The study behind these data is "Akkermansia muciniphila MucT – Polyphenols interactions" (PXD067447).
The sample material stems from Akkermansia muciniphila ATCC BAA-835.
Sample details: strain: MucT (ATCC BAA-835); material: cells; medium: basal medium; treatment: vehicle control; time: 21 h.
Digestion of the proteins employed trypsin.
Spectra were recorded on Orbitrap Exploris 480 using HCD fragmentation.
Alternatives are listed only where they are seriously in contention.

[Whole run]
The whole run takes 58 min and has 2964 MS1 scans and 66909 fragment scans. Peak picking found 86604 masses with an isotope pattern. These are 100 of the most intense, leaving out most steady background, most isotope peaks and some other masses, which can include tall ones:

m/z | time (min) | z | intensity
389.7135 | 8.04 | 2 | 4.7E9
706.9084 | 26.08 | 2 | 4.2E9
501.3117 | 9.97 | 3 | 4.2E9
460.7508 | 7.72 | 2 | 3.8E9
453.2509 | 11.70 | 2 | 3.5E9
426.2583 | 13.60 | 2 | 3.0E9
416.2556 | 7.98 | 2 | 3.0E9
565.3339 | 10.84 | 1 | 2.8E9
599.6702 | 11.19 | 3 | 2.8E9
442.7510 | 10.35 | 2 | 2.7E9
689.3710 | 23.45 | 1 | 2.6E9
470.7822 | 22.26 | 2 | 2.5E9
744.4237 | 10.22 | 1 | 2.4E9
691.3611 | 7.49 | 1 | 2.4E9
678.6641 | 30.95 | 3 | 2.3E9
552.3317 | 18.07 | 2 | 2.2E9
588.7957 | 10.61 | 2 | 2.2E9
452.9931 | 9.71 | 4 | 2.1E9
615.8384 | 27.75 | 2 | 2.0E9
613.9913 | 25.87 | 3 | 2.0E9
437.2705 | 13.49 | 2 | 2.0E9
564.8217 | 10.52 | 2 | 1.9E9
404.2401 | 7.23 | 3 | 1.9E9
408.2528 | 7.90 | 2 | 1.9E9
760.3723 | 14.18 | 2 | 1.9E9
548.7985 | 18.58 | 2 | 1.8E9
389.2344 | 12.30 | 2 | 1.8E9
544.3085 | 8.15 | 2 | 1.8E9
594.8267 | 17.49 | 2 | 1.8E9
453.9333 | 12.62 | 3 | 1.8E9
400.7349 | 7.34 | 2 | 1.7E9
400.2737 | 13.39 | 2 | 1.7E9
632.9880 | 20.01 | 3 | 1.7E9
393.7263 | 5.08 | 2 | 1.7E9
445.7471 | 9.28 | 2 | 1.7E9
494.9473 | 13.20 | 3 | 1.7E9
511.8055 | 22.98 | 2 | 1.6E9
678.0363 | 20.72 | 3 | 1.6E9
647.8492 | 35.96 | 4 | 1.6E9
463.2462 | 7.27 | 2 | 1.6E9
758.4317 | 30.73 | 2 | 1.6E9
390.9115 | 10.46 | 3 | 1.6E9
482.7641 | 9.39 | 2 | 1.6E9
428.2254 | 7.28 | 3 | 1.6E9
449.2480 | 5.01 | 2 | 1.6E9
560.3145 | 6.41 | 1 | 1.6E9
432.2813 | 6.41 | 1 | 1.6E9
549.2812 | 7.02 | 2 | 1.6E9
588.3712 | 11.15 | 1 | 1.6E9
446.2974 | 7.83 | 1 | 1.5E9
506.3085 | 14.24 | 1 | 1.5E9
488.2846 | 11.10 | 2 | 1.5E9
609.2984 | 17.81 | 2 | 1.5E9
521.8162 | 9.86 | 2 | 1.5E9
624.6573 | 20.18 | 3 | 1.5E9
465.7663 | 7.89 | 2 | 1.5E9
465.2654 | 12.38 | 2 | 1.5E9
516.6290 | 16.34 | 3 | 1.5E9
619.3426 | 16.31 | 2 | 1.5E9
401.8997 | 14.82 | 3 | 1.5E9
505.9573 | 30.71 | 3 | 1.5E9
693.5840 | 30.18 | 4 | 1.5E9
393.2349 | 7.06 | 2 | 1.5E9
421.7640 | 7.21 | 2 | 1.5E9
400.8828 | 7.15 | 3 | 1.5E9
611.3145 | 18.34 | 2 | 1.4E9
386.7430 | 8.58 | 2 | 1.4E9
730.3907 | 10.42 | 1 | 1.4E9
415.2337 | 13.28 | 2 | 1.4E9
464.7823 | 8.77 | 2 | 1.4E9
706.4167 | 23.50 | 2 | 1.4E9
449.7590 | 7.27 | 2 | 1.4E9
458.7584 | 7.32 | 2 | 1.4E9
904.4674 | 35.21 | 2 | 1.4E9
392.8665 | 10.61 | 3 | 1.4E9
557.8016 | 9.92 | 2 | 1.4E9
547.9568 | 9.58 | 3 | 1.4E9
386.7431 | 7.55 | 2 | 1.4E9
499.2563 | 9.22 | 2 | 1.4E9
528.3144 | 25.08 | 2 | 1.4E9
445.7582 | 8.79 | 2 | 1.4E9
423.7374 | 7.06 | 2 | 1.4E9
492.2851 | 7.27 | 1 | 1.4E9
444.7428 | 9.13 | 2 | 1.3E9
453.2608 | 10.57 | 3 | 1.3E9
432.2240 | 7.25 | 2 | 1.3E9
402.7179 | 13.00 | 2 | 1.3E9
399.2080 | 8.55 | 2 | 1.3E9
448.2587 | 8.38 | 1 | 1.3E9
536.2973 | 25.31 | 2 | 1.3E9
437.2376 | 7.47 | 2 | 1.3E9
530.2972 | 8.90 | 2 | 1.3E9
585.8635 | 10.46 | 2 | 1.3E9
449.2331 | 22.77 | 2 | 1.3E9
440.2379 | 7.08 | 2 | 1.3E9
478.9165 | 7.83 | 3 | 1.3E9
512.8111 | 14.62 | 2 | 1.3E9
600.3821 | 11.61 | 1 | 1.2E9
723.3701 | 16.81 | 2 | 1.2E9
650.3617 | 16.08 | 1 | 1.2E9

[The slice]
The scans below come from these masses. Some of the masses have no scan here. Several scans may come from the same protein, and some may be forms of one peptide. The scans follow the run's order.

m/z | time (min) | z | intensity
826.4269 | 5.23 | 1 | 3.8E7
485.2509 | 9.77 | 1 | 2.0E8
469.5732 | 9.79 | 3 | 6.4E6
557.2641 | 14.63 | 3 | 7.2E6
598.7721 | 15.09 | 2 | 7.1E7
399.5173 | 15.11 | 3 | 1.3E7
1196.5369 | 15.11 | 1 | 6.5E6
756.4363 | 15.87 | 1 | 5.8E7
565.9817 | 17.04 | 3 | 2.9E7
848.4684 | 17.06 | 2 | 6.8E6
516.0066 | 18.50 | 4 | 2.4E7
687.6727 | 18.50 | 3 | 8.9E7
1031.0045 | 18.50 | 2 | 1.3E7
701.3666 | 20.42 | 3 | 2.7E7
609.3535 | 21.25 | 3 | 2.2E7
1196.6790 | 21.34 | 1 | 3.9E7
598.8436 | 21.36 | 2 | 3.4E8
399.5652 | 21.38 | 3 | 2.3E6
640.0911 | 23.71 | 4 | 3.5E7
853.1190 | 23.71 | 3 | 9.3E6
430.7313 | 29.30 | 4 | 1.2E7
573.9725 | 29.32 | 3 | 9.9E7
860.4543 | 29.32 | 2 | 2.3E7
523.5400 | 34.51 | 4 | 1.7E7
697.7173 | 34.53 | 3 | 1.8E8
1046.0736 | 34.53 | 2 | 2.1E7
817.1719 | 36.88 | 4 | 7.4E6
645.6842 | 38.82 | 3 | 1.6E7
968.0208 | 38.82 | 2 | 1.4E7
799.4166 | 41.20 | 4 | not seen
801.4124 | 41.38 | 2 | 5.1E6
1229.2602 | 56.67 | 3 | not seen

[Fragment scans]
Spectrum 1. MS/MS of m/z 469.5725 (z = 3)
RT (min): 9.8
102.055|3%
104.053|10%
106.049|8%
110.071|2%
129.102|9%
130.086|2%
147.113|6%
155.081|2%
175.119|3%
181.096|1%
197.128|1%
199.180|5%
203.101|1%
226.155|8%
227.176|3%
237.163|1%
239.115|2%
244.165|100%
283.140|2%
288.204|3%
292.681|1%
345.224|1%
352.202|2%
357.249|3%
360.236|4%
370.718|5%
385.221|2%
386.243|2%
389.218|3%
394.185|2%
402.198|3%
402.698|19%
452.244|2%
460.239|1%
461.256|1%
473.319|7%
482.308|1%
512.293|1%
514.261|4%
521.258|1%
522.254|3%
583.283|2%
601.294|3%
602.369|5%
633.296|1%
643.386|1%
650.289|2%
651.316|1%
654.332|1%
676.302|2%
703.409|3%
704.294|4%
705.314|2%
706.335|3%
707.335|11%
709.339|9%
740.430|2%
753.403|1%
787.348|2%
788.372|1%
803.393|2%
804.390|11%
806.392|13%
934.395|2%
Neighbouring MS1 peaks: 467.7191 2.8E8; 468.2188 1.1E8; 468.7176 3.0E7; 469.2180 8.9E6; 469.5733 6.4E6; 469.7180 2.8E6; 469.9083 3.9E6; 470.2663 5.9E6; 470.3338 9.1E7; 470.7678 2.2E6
Best match: REVESCTELGRK
ID confidence: very high, 99%
Source protein: Adenylate kinase (adk, B2UQN1)
Annotated peaks:
mz,ion
147.113,y1
360.236,y3
473.319,y4
237.163,y4^2
602.369,y5
703.409,y6
385.221,b3
514.261,b4
601.294,b5
704.294,b6
934.395,b8
129.102,y1-18
130.086,y1-17
292.681,y5-18^2
583.283,b5-18
787.348,b7-18
102.055,immonium E

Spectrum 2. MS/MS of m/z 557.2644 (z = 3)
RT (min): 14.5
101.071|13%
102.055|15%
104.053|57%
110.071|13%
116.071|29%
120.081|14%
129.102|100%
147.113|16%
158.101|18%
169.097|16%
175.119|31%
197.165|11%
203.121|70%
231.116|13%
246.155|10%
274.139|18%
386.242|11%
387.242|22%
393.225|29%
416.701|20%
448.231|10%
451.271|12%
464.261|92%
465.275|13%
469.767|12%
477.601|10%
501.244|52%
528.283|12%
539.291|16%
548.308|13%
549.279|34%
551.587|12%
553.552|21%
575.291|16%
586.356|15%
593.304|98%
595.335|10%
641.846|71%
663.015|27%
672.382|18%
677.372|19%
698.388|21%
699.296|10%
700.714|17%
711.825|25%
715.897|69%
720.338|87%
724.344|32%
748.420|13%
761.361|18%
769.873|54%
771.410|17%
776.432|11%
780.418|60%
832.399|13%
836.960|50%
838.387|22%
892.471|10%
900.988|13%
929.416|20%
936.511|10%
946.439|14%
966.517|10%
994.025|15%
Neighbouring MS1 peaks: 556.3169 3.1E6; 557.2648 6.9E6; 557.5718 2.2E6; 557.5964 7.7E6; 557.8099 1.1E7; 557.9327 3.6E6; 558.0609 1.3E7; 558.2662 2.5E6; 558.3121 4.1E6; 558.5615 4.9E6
Best match: MVSRKDDNMEAFAR
ID confidence: very high, 99%
Source protein: Adenylate kinase (adk, B2UQN1)
Annotated peaks:
mz,ion
175.119,y1
246.155,y2
393.225,y3
464.261,y4
593.304,y5
724.344,y6
838.387,y7
720.338,y12^2
769.873,y13^2
231.116,b2
832.399,b7
416.701,b7^2
946.439,b8
575.291,y5-18
711.825,y12-17^2
761.361,y13-17^2
929.416,b8-17
203.121,a2
551.587,precursor-17^3
102.055,immonium E
104.053,immonium M
120.081,immonium F

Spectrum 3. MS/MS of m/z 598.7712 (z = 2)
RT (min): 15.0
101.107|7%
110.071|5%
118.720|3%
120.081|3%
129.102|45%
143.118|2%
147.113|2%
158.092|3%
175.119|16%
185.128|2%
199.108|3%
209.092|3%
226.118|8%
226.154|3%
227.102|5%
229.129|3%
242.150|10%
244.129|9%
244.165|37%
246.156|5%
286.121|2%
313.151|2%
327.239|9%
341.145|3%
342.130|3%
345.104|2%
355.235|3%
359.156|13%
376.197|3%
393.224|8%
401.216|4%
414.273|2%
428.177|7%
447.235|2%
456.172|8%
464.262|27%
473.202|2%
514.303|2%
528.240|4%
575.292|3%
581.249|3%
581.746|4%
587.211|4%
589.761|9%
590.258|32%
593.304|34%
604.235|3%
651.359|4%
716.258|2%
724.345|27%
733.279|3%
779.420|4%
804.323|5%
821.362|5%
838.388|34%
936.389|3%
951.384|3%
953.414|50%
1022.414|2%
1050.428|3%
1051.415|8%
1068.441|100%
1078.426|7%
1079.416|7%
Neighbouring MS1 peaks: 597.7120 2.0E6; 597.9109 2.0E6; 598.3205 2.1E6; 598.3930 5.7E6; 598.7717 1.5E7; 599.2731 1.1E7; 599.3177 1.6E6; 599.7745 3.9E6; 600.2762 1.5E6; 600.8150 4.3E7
Relative to scan 2, the neutral mass is about 473.24 Da lighter. The peaks in common include scan 2's y1, y2, y3, y4, y5, y6 and y7. Shifted by that mass: that scan's b7 to 359.156 (b3 here), b8 to 473.202 (b4 here).
Best match: KDDNMEAFAR
ID confidence: very high, 99%
Source protein: Adenylate kinase (adk, B2UQN1)
Annotated peaks:
mz,ion
175.119,y1
246.156,y2
393.224,y3
464.262,y4
593.304,y5
724.345,y6
838.388,y7
953.414,y8
1068.441,y9
244.129,b2
359.156,b3
473.202,b4
604.235,b5
733.279,b6
804.323,b7
951.384,b8
158.092,y1-17
229.129,y2-17
376.197,y3-17
447.235,y4-17
575.292,y5-18
821.362,y7-17
936.389,y8-17
1050.428,y9-18
1051.415,y9-17
226.118,b2-18
227.102,b2-17
341.145,b3-18
342.130,b3-17
456.172,b4-17
587.211,b5-17
716.258,b6-17
101.107,a1
589.761,precursor-18^2
590.258,precursor-17^2
345.104,int. DDN
120.081,immonium F

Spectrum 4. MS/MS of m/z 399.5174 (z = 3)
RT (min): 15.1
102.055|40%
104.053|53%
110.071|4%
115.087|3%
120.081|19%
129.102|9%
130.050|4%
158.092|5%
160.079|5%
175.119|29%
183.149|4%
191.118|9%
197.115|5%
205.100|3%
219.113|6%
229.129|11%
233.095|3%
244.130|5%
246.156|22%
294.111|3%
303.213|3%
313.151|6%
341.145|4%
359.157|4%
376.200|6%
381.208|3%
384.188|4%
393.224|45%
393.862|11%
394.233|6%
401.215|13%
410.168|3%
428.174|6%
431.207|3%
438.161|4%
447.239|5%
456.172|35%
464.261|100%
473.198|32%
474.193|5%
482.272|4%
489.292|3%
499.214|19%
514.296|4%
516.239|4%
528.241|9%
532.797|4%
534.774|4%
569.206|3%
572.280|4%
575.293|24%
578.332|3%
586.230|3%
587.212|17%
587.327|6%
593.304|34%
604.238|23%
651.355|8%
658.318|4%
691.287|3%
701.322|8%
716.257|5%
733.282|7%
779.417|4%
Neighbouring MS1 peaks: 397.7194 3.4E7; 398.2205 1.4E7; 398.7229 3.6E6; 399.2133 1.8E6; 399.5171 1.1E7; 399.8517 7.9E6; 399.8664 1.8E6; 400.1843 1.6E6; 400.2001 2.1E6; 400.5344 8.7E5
The same neutral mass as scan 3, at another charge and at about the same time. Shared peaks include scan 3's b4, b5, b6, y1, y2, y3, y4 and y5.
Best match: KDDNMEAFAR
ID confidence: very high, 99%
Source protein: Adenylate kinase (adk, B2UQN1)
Annotated peaks:
mz,ion
175.119,y1
246.156,y2
393.224,y3
197.115,y3^2
464.261,y4
593.304,y5
244.130,b2
359.157,b3
473.198,b4
604.238,b5
733.282,b6
158.092,y1-17
229.129,y2-17
376.200,y3-17
447.239,y4-17
575.293,y5-18
341.145,b3-18
456.172,b4-17
586.230,b5-18
587.212,b5-17
294.111,b5-17^2
716.257,b6-17
191.118,int. AF-28
219.113,int. AF
102.055,immonium E
104.053,immonium M
120.081,immonium F

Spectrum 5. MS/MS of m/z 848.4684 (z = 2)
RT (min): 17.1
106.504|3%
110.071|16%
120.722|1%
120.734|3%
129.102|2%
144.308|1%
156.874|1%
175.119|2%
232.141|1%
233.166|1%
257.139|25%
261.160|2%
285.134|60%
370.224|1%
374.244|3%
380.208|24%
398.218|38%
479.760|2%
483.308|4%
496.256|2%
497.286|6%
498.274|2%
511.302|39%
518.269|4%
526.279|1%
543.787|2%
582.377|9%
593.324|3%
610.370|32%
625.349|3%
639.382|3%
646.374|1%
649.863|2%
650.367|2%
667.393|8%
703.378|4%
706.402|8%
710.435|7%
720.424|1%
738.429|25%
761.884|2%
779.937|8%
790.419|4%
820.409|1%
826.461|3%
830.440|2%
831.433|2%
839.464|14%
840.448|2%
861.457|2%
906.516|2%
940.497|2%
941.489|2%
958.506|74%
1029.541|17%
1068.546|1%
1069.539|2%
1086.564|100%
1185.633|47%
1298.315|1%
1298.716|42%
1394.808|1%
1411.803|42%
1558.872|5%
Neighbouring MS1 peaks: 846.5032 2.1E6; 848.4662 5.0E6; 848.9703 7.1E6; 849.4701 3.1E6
Best match: HFILVGAPASGKGTQGR
ID confidence: very high, 99%
Source protein: Adenylate kinase (adk, B2UQN1)
Annotated peaks:
mz,ion
175.119,y1
232.141,y2
518.269,y5
703.378,y7
790.419,y8
861.457,y9
958.506,y10
479.760,y10^2
1029.541,y11
1086.564,y12
543.787,y12^2
1185.633,y13
593.324,y13^2
1298.716,y14
649.863,y14^2
1411.803,y15
706.402,y15^2
1558.872,y16
779.937,y16^2
285.134,b2
398.218,b3
511.302,b4
610.370,b5
667.393,b6
738.429,b7
906.516,b9
940.497,y10-18
941.489,y10-17
1068.546,y12-18
1069.539,y12-17
380.208,b3-18
720.424,b7-18
257.139,a2
370.224,a3
483.308,a4
582.377,a5
710.435,a7
839.464,precursor-18^2
233.166,int. FI-28
261.160,int. FI
374.244,int. FIL
110.071,immonium H
650.367,y14^2 iso1

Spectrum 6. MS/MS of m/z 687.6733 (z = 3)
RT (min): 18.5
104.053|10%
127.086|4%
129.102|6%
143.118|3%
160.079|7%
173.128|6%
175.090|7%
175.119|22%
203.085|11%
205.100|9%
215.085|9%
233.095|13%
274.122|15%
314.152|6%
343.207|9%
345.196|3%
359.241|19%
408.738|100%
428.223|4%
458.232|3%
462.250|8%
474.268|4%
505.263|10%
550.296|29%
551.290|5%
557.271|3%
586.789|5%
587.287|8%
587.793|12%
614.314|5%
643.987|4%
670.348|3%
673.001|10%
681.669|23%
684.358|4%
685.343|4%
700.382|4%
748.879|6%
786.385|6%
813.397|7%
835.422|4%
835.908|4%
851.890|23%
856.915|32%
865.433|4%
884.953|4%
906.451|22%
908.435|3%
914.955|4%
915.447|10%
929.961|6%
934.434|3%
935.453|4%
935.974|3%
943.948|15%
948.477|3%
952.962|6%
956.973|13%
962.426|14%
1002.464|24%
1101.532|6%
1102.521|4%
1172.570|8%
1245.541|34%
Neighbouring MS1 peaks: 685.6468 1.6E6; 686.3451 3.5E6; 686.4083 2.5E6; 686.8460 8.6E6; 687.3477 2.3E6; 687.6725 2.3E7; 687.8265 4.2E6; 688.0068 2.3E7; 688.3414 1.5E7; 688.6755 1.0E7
Best match: MTVSEEREPADVSRDLAR
ID confidence: high, 90%
Source protein: Adenylate kinase (adk, B2UQN1)
Annotated peaks:
mz,ion
175.119,y1
359.241,y3
474.268,y4
408.738,y7^2
550.296,y10^2
865.433,y15^2
914.955,y16^2
233.095,b2
962.426,b8
1245.541,b11
851.890,b15^2
908.435,b16^2
943.948,b17^2
684.358,y12-17^2
748.879,y13-17^2
813.397,y14-17^2
856.915,y15-17^2
906.451,y16-17^2
956.973,y17-17^2
215.085,b2-18
314.152,b3-18
205.100,a2
934.434,a8
681.669,precursor-18^3
343.207,int. VSR
104.053,immonium M
Likely interfering peptide: AMAVSETAWGSHK, 2+, precursor 687.83. Ions: b2 203.085, b3 274.122, y4 428.223, y6 685.343, y7 786.385, y9 1002.464, y10 1101.532, y11 1172.570

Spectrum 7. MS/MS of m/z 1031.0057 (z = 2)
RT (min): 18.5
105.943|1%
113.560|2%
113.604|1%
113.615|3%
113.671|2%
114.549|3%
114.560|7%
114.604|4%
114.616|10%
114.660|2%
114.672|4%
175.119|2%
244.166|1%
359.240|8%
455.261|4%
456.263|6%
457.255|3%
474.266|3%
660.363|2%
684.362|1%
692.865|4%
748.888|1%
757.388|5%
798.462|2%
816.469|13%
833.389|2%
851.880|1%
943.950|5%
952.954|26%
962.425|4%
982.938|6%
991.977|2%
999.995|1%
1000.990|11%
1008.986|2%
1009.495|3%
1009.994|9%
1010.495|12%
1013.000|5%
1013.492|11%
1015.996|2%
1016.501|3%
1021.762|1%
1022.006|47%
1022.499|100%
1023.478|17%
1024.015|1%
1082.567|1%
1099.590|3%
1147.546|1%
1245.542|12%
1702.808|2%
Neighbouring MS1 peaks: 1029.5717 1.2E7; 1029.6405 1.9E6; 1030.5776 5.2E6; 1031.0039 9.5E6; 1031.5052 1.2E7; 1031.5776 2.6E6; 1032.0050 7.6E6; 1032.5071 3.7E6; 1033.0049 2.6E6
The same neutral mass as scan 6, at another charge and at about the same time. Shared peaks include scan 6's b8, b11, b15^2, b17^2, y1, y3 and y4.
Best match: MTVSEEREPADVSRDLAR
ID confidence: high, 90%
Source protein: Adenylate kinase (adk, B2UQN1)
Annotated peaks:
mz,ion
175.119,y1
359.240,y3
474.266,y4
816.469,y7
1099.590,y10
692.865,y12^2
757.388,y13^2
833.389,b7
962.425,b8
1245.542,b11
851.880,b15^2
943.950,b17^2
456.263,y4-18
798.462,y7-18
1082.567,y10-17
684.362,y12-17^2
748.888,y13-17^2
1022.006,precursor-18^2
1022.499,precursor-17^2

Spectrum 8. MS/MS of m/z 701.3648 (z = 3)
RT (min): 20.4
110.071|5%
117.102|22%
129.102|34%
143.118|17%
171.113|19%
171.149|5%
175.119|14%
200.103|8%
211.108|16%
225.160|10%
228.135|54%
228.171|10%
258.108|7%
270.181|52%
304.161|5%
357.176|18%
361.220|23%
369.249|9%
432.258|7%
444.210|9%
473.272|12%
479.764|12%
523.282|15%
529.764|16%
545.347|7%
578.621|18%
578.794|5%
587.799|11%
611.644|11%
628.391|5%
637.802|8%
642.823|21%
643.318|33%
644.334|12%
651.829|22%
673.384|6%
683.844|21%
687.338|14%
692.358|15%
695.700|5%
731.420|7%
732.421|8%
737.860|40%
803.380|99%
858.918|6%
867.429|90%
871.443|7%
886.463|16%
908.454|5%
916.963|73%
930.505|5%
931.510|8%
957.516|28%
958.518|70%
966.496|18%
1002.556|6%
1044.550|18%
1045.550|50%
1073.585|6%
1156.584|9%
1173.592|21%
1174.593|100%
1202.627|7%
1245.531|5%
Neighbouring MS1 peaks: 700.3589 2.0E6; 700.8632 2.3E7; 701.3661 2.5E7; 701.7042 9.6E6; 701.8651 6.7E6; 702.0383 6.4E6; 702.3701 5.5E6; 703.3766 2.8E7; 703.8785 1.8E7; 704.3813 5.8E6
Best match: GLVVKMTVSEEREPADVSR
ID confidence: high, 90%
Source protein: Adenylate kinase (adk, B2UQN1)
Annotated peaks:
mz,ion
175.119,y1
361.220,y3
644.334,y6
529.764,y9^2
637.802,y11^2
687.338,y12^2
737.860,y13^2
803.380,y14^2
867.429,y15^2
916.963,y16^2
611.644,y16^3
966.496,y17^2
171.113,b2
270.181,b3
369.249,b4
628.391,b6
871.443,b16^2
858.918,y15-17^2
908.454,y16-17^2
1156.584,b11-17
578.794,b11-17^2
143.118,a2
228.171,int. VK
Likely interfering peptide: VQESPEWLKER, 2+, precursor 700.86. Ions: b2 228.135, y2 304.161, b3 357.176, y3 432.258, b4 444.210, y5 731.420, y7 957.516, y8 1044.550, y9 1173.592

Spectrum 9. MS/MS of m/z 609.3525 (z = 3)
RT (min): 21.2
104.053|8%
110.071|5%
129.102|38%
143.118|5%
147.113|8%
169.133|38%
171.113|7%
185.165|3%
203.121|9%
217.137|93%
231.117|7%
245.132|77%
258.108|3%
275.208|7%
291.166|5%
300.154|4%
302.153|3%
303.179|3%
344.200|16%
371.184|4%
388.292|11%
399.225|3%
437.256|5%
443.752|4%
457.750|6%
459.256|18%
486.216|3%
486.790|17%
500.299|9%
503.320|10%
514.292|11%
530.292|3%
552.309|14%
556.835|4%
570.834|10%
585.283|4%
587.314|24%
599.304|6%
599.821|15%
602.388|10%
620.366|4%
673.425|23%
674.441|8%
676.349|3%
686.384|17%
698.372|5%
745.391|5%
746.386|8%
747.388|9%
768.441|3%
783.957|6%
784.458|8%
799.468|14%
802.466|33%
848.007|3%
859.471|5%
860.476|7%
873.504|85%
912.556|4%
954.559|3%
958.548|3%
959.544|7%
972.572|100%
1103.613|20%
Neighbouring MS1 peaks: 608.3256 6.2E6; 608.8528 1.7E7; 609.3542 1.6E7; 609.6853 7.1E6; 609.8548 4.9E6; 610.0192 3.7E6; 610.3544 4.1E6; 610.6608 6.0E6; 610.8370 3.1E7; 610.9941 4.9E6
Best match: MKELKHFILVGAPASGK
ID confidence: very high, 99%
Source protein: Adenylate kinase (adk, B2UQN1)
Annotated peaks:
mz,ion
147.113,y1
291.166,y3
459.256,y5
530.292,y6
587.314,y7
686.384,y8
799.468,y9
912.556,y10
783.957,y15^2
848.007,y16^2
457.750,b7^2
514.292,b8^2
570.834,b9^2
620.366,b10^2
768.441,b14^2
129.102,y1-18
104.053,immonium M
110.071,immonium H
784.458,y15^2 iso1
Likely interfering peptide: IMVAEAVDLKK, 2+, precursor 608.85. Ions: b2 245.132, y2 275.208, b3 344.200, y3 388.292, y4 503.320, y5 602.388, y6 673.425, y7 802.466, y8 873.504, y9 972.572, y10 1103.613

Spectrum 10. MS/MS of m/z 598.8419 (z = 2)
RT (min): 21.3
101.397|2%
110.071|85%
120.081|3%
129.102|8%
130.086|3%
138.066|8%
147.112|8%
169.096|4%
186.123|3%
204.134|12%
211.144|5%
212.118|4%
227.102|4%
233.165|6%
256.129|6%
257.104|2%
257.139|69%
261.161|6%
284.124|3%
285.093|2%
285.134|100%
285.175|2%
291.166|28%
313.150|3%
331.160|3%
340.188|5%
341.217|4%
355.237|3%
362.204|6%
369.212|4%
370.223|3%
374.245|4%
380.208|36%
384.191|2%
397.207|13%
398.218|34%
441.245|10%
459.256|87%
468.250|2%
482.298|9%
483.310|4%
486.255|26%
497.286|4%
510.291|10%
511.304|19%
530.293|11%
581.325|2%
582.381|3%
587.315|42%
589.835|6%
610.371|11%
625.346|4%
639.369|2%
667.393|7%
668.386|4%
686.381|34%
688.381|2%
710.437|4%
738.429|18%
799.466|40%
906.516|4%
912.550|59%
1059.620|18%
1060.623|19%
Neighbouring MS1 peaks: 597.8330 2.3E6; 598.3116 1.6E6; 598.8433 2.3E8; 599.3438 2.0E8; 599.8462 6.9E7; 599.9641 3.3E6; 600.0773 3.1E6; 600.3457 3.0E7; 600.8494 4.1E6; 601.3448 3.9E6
Relative to scan 5, the neutral mass is about 499.25 Da lighter. Shared peaks include that scan's b2, b3, b4, b5, b6, b7 and b9. Shifted by that mass: scan 5's y8 to 291.166 (y3 here), y9 to 362.204 (y4 here), y10 to 459.256 (y5 here), y11 to 530.293 (y6 here), y12 to 587.315 (y7 here).
Best match: HFILVGAPASGK
ID confidence: very high, 99%
Source protein: Adenylate kinase (adk, B2UQN1)
Annotated peaks:
mz,ion
147.112,y1
204.134,y2
291.166,y3
362.204,y4
459.256,y5
530.293,y6
587.315,y7
686.381,y8
799.466,y9
912.550,y10
1059.620,y11
285.134,b2
398.218,b3
511.304,b4
610.371,b5
667.393,b6
738.429,b7
906.516,b9
129.102,y1-18
130.086,y1-17
186.123,y2-18
441.245,y5-18
380.208,b3-18
257.139,a2
370.223,a3
483.310,a4
710.437,a7
589.835,precursor-18^2
169.096,int. AP
233.165,int. FI-28
256.129,int. PAS
261.161,int. FI
313.150,int. PASG
341.217,int. LVGA
374.245,int. FIL
110.071,immonium H
120.081,immonium F
1060.623,y11 iso1

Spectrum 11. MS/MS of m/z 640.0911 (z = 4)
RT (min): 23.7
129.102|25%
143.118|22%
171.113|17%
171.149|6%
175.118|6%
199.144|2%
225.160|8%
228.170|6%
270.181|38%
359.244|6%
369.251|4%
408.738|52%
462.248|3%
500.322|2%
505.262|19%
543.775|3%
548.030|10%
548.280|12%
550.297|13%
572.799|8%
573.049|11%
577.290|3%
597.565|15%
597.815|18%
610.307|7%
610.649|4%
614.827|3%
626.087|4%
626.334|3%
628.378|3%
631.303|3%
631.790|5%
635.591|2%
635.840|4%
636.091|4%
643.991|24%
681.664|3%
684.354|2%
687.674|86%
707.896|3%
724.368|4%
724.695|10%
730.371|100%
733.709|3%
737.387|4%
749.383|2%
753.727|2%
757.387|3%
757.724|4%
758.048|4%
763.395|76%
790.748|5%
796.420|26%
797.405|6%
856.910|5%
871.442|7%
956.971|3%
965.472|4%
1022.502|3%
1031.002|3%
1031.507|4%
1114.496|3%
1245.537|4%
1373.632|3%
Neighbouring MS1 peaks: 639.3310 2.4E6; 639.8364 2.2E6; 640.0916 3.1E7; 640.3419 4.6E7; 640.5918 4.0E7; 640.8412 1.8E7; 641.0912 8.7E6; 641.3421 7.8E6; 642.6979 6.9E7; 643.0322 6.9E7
Compared with scan 8, the neutral mass is about 455.26 Da heavier. Shared peaks include that scan's b2, b3, b4, b6, b16^2 and y1. Shifted by that mass, divided by the ion's charge: that scan's y9^2 to 757.387 (y13^2 here), y13^2 to 965.472 (y17^2 here), y14^2 to 1031.002 (y18^2 here), y16^3 to 763.395 (y20^3 here).
Best match: GLVVKMTVSEEREPADVSRDLAR
ID confidence: very high, 99%
Source protein: Adenylate kinase (adk, B2UQN1)
Annotated peaks:
mz,ion
175.118,y1
359.244,y3
408.738,y7^2
550.297,y10^2
614.827,y11^2
462.248,y12^3
757.387,y13^2
505.262,y13^3
548.280,y14^3
577.290,y15^3
610.307,y16^3
965.472,y17^2
643.991,y17^3
1031.002,y18^2
687.674,y18^3
730.371,y19^3
763.395,y20^3
572.799,y20^4
796.420,y21^3
597.565,y21^4
171.113,b2
270.181,b3
369.251,b4
628.378,b6
871.442,b16^2
733.709,b20^3
684.354,y12-17^2
856.910,y15-17^2
956.971,y17-17^2
1022.502,y18-17^2
143.118,a2
635.591,precursor-18^4
635.840,precursor-17^4
171.149,int. VV-28
199.144,int. VV
228.170,int. VK
573.049,y20^4 iso1
597.815,y21^4 iso1
636.091,precursor-17^4 iso1
1031.507,y18^2 iso1

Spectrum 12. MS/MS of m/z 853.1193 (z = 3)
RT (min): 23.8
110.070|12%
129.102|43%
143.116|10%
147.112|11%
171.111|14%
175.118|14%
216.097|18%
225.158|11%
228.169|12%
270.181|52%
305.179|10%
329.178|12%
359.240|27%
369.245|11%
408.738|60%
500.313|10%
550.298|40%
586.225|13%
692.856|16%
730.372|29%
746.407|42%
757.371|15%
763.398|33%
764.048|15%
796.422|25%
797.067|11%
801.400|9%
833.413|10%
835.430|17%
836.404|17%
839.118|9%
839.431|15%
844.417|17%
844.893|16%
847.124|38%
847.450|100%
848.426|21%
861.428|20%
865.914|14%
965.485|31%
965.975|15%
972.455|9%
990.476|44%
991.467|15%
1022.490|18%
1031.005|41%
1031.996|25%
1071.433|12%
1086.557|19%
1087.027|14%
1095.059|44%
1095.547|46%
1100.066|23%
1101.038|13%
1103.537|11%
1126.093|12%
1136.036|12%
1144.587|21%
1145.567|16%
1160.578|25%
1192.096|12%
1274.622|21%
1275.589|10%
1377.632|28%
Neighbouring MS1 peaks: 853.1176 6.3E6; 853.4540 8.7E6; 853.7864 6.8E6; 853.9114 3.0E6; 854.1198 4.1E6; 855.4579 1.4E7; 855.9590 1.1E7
The same neutral mass as scan 11, in a different charge state and at about the same time. Recurring here: that scan's y1, y3, y7^2, y10^2, y17^2, y18^2, y20^3 and y21^3.
Best match: GLVVKMTVSEEREPADVSRDLAR
ID confidence: high, 90%
Source protein: Adenylate kinase (adk, B2UQN1)
Annotated peaks:
mz,ion
175.118,y1
359.240,y3
408.738,y7^2
550.298,y10^2
692.856,y12^2
965.485,y17^2
1031.005,y18^2
1095.059,y19^2
1144.587,y20^2
763.398,y20^3
796.422,y21^3
171.111,b2
270.181,b3
369.245,b4
1100.066,b20^2
1192.096,b22^2
1022.490,y18-17^2
1086.557,y19-17^2
143.116,a2
847.124,precursor-18^3
847.450,precursor-17^3
228.169,int. VK

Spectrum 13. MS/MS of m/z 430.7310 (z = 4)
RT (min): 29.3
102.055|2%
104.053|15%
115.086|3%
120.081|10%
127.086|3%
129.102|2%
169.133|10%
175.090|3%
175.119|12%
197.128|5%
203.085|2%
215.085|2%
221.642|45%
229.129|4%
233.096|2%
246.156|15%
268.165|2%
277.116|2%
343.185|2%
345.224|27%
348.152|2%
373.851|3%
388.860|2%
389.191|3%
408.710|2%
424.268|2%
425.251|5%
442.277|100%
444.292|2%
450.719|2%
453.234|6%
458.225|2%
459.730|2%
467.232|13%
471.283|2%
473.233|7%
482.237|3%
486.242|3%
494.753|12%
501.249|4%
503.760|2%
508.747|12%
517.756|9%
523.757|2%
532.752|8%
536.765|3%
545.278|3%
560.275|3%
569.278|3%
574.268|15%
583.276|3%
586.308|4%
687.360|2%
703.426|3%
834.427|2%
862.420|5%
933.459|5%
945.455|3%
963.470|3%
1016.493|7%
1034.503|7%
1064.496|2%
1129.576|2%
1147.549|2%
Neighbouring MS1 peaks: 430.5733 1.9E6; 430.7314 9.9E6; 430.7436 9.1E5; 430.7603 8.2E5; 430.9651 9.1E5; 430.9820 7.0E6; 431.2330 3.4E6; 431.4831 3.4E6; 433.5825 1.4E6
Best match: RWKDFEAMTLPVAR
ID confidence: very high, 99%
Source protein: Adenylate kinase (adk, B2UQN1)
Annotated peaks:
mz,ion
175.119,y1
246.156,y2
345.224,y3
442.277,y4
221.642,y4^2
343.185,b2
471.283,b3
586.308,b4
862.420,b6
933.459,b7
467.232,b7^2
1064.496,b8
532.752,b8^2
583.276,b9^2
229.129,y2-17
424.268,y4-18
425.251,y4-17
569.278,b4-17
458.225,b7-18^2
574.268,b9-18^2
834.427,a6
169.133,int. PV-28
175.090,int. AM-28
197.128,int. PV
203.085,int. AM
215.085,int. MT-18
233.096,int. MT
268.165,int. PVA
277.116,int. FE
348.152,int. FEA
102.055,immonium E
104.053,immonium M
120.081,immonium F

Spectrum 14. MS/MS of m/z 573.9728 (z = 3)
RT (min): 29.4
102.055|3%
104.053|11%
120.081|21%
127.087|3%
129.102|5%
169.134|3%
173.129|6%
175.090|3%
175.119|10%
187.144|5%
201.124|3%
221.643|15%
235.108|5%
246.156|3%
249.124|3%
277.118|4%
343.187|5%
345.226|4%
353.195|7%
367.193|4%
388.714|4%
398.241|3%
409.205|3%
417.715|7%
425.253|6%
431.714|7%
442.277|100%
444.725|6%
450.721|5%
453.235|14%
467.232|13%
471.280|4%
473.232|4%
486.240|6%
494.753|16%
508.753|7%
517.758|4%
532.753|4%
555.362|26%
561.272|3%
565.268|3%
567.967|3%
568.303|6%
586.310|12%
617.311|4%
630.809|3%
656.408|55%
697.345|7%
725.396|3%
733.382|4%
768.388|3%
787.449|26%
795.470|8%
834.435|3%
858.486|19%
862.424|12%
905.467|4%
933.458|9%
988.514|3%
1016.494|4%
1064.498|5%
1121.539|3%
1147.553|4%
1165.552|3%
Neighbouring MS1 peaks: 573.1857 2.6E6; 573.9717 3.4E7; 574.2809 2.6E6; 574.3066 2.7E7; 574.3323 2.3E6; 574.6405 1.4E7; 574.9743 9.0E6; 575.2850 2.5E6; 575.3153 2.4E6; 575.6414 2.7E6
The same neutral mass as scan 13, at another charge and at about the same time. Shared peaks include scan 13's b7^2, b8, b8^2, y1, y2, y3, y4 and y4^2.
Best match: RWKDFEAMTLPVAR
ID confidence: very high, 99%
Source protein: Adenylate kinase (adk, B2UQN1)
Annotated peaks:
mz,ion
175.119,y1
246.156,y2
345.226,y3
442.277,y4
221.643,y4^2
555.362,y5
656.408,y6
787.449,y7
858.486,y8
343.187,b2
471.280,b3
586.310,b4
733.382,b5
367.193,b5^2
862.424,b6
431.714,b6^2
933.458,b7
467.232,b7^2
1064.498,b8
532.753,b8^2
1165.552,b9
425.253,y4-17
630.809,b10-18^2
905.467,a7
567.967,precursor-18^3
249.124,int. FE-28
277.118,int. FE
102.055,immonium E
104.053,immonium M
120.081,immonium F
568.303,precursor-18^3 iso1

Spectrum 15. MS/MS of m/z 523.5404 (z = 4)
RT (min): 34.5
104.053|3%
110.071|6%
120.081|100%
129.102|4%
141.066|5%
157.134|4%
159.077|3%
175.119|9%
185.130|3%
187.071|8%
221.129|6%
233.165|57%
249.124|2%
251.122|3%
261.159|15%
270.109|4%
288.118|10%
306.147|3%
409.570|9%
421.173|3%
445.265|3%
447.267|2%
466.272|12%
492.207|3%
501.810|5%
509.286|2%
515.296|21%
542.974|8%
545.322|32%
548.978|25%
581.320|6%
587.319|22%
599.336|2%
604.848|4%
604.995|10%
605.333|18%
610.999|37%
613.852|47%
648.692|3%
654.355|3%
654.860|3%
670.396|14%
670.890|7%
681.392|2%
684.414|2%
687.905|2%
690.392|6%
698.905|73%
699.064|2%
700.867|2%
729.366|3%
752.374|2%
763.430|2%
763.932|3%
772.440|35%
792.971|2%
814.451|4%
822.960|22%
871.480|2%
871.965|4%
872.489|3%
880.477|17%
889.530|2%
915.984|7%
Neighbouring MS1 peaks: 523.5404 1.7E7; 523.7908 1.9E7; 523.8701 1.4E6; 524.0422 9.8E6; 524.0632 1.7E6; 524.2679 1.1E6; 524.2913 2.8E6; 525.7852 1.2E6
Best match: FLADTFGLHSLSTGSLLRR
ID confidence: very high, 99%
Source protein: Adenylate kinase (adk, B2UQN1)
Annotated peaks:
mz,ion
175.119,y1
889.530,y8
445.265,y8^2
501.810,y9^2
545.322,y10^2
613.852,y11^2
409.570,y11^3
670.396,y12^2
447.267,y12^3
698.905,y13^2
466.272,y13^3
772.440,y14^2
515.296,y14^3
822.960,y15^2
548.978,y15^3
880.477,y16^2
587.319,y16^3
610.999,y17^3
648.692,y18^3
261.159,b2
684.414,y6-17
872.489,y8-17
604.848,y11-18^2
605.333,y11-17^2
690.392,y13-17^2
763.430,y14-18^2
763.932,y14-17^2
814.451,y15-17^2
871.965,b17-18^2
233.165,a2
141.066,int. TG-18
157.134,int. LA-28
159.077,int. TG
185.130,int. LA
187.071,int. AD
221.129,int. TF-28
249.124,int. TF
270.109,int. ADT-18
288.118,int. ADT
306.147,int. TFG
421.173,int. DTFG
110.071,immonium H
120.081,immonium F

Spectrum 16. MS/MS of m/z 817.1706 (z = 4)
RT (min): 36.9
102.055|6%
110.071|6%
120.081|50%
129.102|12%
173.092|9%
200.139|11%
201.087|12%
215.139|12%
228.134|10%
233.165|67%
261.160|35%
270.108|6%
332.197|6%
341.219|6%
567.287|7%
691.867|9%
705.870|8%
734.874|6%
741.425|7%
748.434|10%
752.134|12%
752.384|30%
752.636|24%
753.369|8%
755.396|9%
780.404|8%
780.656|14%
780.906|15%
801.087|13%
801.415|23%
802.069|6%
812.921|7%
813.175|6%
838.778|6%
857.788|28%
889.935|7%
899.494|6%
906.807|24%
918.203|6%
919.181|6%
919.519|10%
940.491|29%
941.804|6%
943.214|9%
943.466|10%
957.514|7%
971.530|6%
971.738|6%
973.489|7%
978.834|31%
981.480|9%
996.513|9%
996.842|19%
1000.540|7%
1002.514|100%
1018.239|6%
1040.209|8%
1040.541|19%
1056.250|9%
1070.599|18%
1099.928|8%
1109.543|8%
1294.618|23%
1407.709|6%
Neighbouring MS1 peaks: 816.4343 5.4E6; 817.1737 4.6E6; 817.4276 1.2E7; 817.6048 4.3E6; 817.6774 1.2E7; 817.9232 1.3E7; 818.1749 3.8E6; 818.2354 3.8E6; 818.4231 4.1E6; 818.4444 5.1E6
Best match: FLADTFGLHSLSTGSLLRREVESC[+71.0371]TELGR
ID confidence: very low, 30%
Source protein: Adenylate kinase (adk, B2UQN1), if the peptide is right
Annotated peaks:
mz,ion
753.369,y12^2
755.396,y20^3
801.087,y21^3
838.778,y22^3
857.788,y23^3
906.807,y24^3
940.491,y25^3
978.834,y26^3
752.134,y27^4
1040.209,y28^3
780.404,y28^4
261.160,b2
332.197,b3
1002.514,b9
801.415,y13-17^2
233.165,a2
812.921,precursor-17^4
102.055,immonium E
110.071,immonium H
120.081,immonium F
752.384,y27^4 iso1
752.636,y27^4 iso2
780.656,y28^4 iso1
780.906,y28^4 iso2
813.175,precursor-17^4 iso1
1040.541,y28^3 iso1

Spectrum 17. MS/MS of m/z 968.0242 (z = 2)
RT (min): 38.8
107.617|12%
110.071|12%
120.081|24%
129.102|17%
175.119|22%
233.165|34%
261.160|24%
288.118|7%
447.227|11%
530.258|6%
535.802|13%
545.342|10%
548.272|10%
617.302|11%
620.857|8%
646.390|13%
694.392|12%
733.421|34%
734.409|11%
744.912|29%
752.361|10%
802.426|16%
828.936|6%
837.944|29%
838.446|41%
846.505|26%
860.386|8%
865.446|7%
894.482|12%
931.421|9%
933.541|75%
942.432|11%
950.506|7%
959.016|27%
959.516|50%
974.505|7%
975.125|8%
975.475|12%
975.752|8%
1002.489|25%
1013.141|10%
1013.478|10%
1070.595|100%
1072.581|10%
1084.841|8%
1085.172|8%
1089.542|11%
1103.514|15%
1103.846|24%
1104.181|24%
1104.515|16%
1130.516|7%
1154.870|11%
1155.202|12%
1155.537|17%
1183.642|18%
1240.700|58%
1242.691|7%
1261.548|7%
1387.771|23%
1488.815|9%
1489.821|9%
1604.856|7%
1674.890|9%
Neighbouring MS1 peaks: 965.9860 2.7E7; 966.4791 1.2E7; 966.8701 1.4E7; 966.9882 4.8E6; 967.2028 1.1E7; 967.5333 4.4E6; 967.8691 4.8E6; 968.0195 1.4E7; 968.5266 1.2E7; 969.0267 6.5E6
Against scan 15, the neutral mass is about 156.10 Da lighter. Recurring here: scan 15's b2 and y1. Shifted by that mass, divided by the ion's charge: that scan's y8 to 733.421 (y7 here), y11^2 to 535.802 (y10^2 here), y13^2 to 620.857 (y12^2 here), y14^2 to 694.392 (y13^2 here), y15^2 to 744.912 (y14^2 here).
Best match: FLADTFGLHSLSTGSLLR
ID confidence: very high, 99%
Source protein: Adenylate kinase (adk, B2UQN1)
Annotated peaks:
mz,ion
175.119,y1
545.342,y5
646.390,y6
733.421,y7
846.505,y8
933.541,y9
1070.595,y10
535.802,y10^2
1240.700,y12
620.857,y12^2
1387.771,y13
694.392,y13^2
1488.815,y14
744.912,y14^2
802.426,y15^2
1674.890,y16
837.944,y16^2
894.482,y17^2
261.160,b2
447.227,b4
548.272,b5
752.361,b7
865.446,b8
1089.542,b10
828.936,y16-18^2
530.258,b5-18
233.165,a2
959.016,precursor-18^2
959.516,precursor-17^2
288.118,int. ADT
110.071,immonium H
120.081,immonium F
838.446,y16^2 iso1
1489.821,y14 iso1

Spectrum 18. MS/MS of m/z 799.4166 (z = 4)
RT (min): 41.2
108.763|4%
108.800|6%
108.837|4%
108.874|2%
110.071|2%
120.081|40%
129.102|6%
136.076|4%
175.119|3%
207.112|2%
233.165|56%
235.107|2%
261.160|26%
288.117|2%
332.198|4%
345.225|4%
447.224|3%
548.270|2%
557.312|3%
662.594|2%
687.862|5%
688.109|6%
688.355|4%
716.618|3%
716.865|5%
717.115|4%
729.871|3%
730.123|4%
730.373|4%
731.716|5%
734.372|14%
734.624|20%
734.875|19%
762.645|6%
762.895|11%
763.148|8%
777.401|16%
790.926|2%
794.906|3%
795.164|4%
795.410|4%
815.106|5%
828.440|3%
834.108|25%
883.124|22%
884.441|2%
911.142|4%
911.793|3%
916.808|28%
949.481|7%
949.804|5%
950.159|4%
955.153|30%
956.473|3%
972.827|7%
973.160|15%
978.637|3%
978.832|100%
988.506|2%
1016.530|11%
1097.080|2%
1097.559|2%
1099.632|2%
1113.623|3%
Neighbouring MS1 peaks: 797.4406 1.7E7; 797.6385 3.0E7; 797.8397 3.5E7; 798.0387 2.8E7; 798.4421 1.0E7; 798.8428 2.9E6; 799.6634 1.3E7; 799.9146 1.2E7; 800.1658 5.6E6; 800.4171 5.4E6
Against scan 15, this peptide measures about 1103.50 Da heavier. The peaks in common include that scan's b2 and y1. Shifted by that mass, divided by the ion's charge: scan 15's y10^2 to 1097.080 (y20^2 here), y11^3 to 777.401 (y21^3 here), y12^3 to 815.106 (y22^3 here), y13^3 to 834.108 (y23^3 here), y14^3 to 883.124 (y24^3 here).
Best match: FLADTFGLHSLSTGSLLRREVESCTELGR
ID confidence: high, 90%
Source protein: Adenylate kinase (adk, B2UQN1)
Annotated peaks:
mz,ion
175.119,y1
345.225,y3
1097.080,y20^2
731.716,y20^3
777.401,y21^3
815.106,y22^3
834.108,y23^3
883.124,y24^3
916.808,y25^3
955.153,y26^3
716.618,y26^4
978.832,y27^3
734.372,y27^4
1016.530,y28^3
762.645,y28^4
261.160,b2
332.198,b3
447.224,b4
548.270,b5
988.506,b27^3
557.312,y5-18
233.165,a2
794.906,precursor-18^4
795.164,precursor-17^4
288.117,int. ADT
110.071,immonium H
120.081,immonium F
716.865,y26^4 iso1
717.115,y26^4 iso2
734.624,y27^4 iso1
734.875,y27^4 iso2
762.895,y28^4 iso1
763.148,y28^4 iso2
795.410,precursor-17^4 iso1

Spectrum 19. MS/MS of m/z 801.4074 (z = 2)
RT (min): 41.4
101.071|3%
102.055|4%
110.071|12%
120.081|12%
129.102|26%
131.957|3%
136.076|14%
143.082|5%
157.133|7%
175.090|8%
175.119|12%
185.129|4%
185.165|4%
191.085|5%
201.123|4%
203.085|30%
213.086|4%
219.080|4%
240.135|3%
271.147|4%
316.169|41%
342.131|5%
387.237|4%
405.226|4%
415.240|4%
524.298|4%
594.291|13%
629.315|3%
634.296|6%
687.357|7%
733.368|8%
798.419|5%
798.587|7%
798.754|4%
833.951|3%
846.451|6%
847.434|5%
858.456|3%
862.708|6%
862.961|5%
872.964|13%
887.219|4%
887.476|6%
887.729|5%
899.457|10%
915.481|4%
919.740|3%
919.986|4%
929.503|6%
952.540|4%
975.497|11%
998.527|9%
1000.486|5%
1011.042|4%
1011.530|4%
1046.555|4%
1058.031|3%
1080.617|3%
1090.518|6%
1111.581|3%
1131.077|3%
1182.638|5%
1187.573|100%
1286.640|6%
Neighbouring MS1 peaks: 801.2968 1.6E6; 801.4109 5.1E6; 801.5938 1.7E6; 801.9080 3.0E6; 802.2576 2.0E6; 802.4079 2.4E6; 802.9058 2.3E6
Best match: AMLVPDEIVNDMVR
ID confidence: very high, 99%
Source protein: Adenylate kinase (adk, B2UQN1)
Annotated peaks:
mz,ion
175.119,y1
405.226,y3
634.296,y5
733.368,y6
846.451,y7
975.497,y8
1090.518,y9
1187.573,y10
594.291,y10^2
1286.640,y11
203.085,b2
316.169,b3
415.240,b4
175.090,a2
213.086,int. PD
342.131,int. PDE
102.055,immonium E

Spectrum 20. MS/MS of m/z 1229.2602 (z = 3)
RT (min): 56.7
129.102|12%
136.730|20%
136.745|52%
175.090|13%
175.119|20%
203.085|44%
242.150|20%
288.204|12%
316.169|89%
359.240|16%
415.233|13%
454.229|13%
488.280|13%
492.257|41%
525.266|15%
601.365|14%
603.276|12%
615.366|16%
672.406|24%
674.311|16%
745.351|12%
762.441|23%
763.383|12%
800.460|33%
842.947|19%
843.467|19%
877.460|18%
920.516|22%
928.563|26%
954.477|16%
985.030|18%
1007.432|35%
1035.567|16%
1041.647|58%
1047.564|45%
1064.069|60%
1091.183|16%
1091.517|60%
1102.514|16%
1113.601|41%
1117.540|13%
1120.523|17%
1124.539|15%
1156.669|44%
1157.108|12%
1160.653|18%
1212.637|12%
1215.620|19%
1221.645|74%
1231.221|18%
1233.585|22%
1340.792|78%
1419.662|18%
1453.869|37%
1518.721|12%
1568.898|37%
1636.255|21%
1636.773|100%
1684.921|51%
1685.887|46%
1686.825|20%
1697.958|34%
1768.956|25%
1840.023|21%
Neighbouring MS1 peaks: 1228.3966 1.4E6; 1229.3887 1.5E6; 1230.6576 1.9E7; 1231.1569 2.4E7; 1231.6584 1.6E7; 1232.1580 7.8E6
Relative to scan 19, the neutral mass is about 2083.96 Da heavier. The peaks in common include that scan's b2, b3, b4 and y1. Shifted by that mass, divided by the ion's charge: that scan's y10^2 to 1636.255 (y28^2 here).
Best match: AMLVPDEIVNDMVRGWLSEMDHGAWLLDGYPR
ID confidence: low, 60%
Source protein: Adenylate kinase (adk, B2UQN1), if the peptide is right
Annotated peaks:
mz,ion
175.119,y1
492.257,y4
1636.255,y28^2
203.085,b2
316.169,b3
415.233,b4
175.090,a2

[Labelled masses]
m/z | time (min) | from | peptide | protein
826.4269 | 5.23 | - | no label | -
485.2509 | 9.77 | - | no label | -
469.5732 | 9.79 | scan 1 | REVESCTELGRK | adk
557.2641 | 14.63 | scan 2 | MVSRKDDNMEAFAR | adk
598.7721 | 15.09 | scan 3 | KDDNMEAFAR | adk
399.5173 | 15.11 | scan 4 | KDDNMEAFAR | adk
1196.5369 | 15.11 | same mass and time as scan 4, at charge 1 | KDDNMEAFAR | adk
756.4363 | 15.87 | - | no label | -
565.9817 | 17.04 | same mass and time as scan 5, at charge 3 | HFILVGAPASGKGTQGR | adk
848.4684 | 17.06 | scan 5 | HFILVGAPASGKGTQGR | adk
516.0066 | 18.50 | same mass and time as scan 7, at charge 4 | MTVSEEREPADVSRDLAR | adk
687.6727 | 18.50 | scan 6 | MTVSEEREPADVSRDLAR | adk
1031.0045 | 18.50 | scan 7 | MTVSEEREPADVSRDLAR | adk
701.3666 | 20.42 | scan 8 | GLVVKMTVSEEREPADVSR | adk
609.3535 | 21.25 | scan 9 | MKELKHFILVGAPASGK | adk
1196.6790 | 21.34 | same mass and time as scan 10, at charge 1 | HFILVGAPASGK | adk
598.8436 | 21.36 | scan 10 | HFILVGAPASGK | adk
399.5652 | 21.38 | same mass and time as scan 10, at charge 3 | HFILVGAPASGK | adk
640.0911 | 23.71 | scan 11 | GLVVKMTVSEEREPADVSRDLAR | adk
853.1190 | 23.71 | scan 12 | GLVVKMTVSEEREPADVSRDLAR | adk
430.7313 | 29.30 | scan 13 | RWKDFEAMTLPVAR | adk
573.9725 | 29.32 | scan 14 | RWKDFEAMTLPVAR | adk
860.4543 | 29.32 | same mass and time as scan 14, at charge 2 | RWKDFEAMTLPVAR | adk
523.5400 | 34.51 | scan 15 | FLADTFGLHSLSTGSLLRR | adk
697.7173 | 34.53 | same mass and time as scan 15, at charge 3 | FLADTFGLHSLSTGSLLRR | adk
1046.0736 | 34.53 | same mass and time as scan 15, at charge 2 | FLADTFGLHSLSTGSLLRR | adk
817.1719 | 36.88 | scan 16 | FLADTFGLHSLSTGSLLRREVESC[+71.0371]TELGR (only a guess) | adk, if the peptide is right
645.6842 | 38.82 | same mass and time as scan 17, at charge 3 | FLADTFGLHSLSTGSLLR | adk
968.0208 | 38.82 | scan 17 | FLADTFGLHSLSTGSLLR | adk
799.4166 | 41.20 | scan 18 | FLADTFGLHSLSTGSLLRREVESCTELGR | adk
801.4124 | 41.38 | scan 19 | AMLVPDEIVNDMVR | adk
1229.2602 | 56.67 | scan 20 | AMLVPDEIVNDMVRGWLSEMDHGAWLLDGYPR (uncertain) | adk, if the peptide is right

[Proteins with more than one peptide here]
- Scans 1, 2, 3, 4, 5, 6, 7, 8, 9, 10, 11, 12, 13, 14, 15, 17, 18 and 19: 14 peptides of Adenylate kinase (adk, B2UQN1). These scans cover residues 1-52, 60-73, 154-181 and 187-209 of its 216 residues. Scans 16 and 20 may belong here too.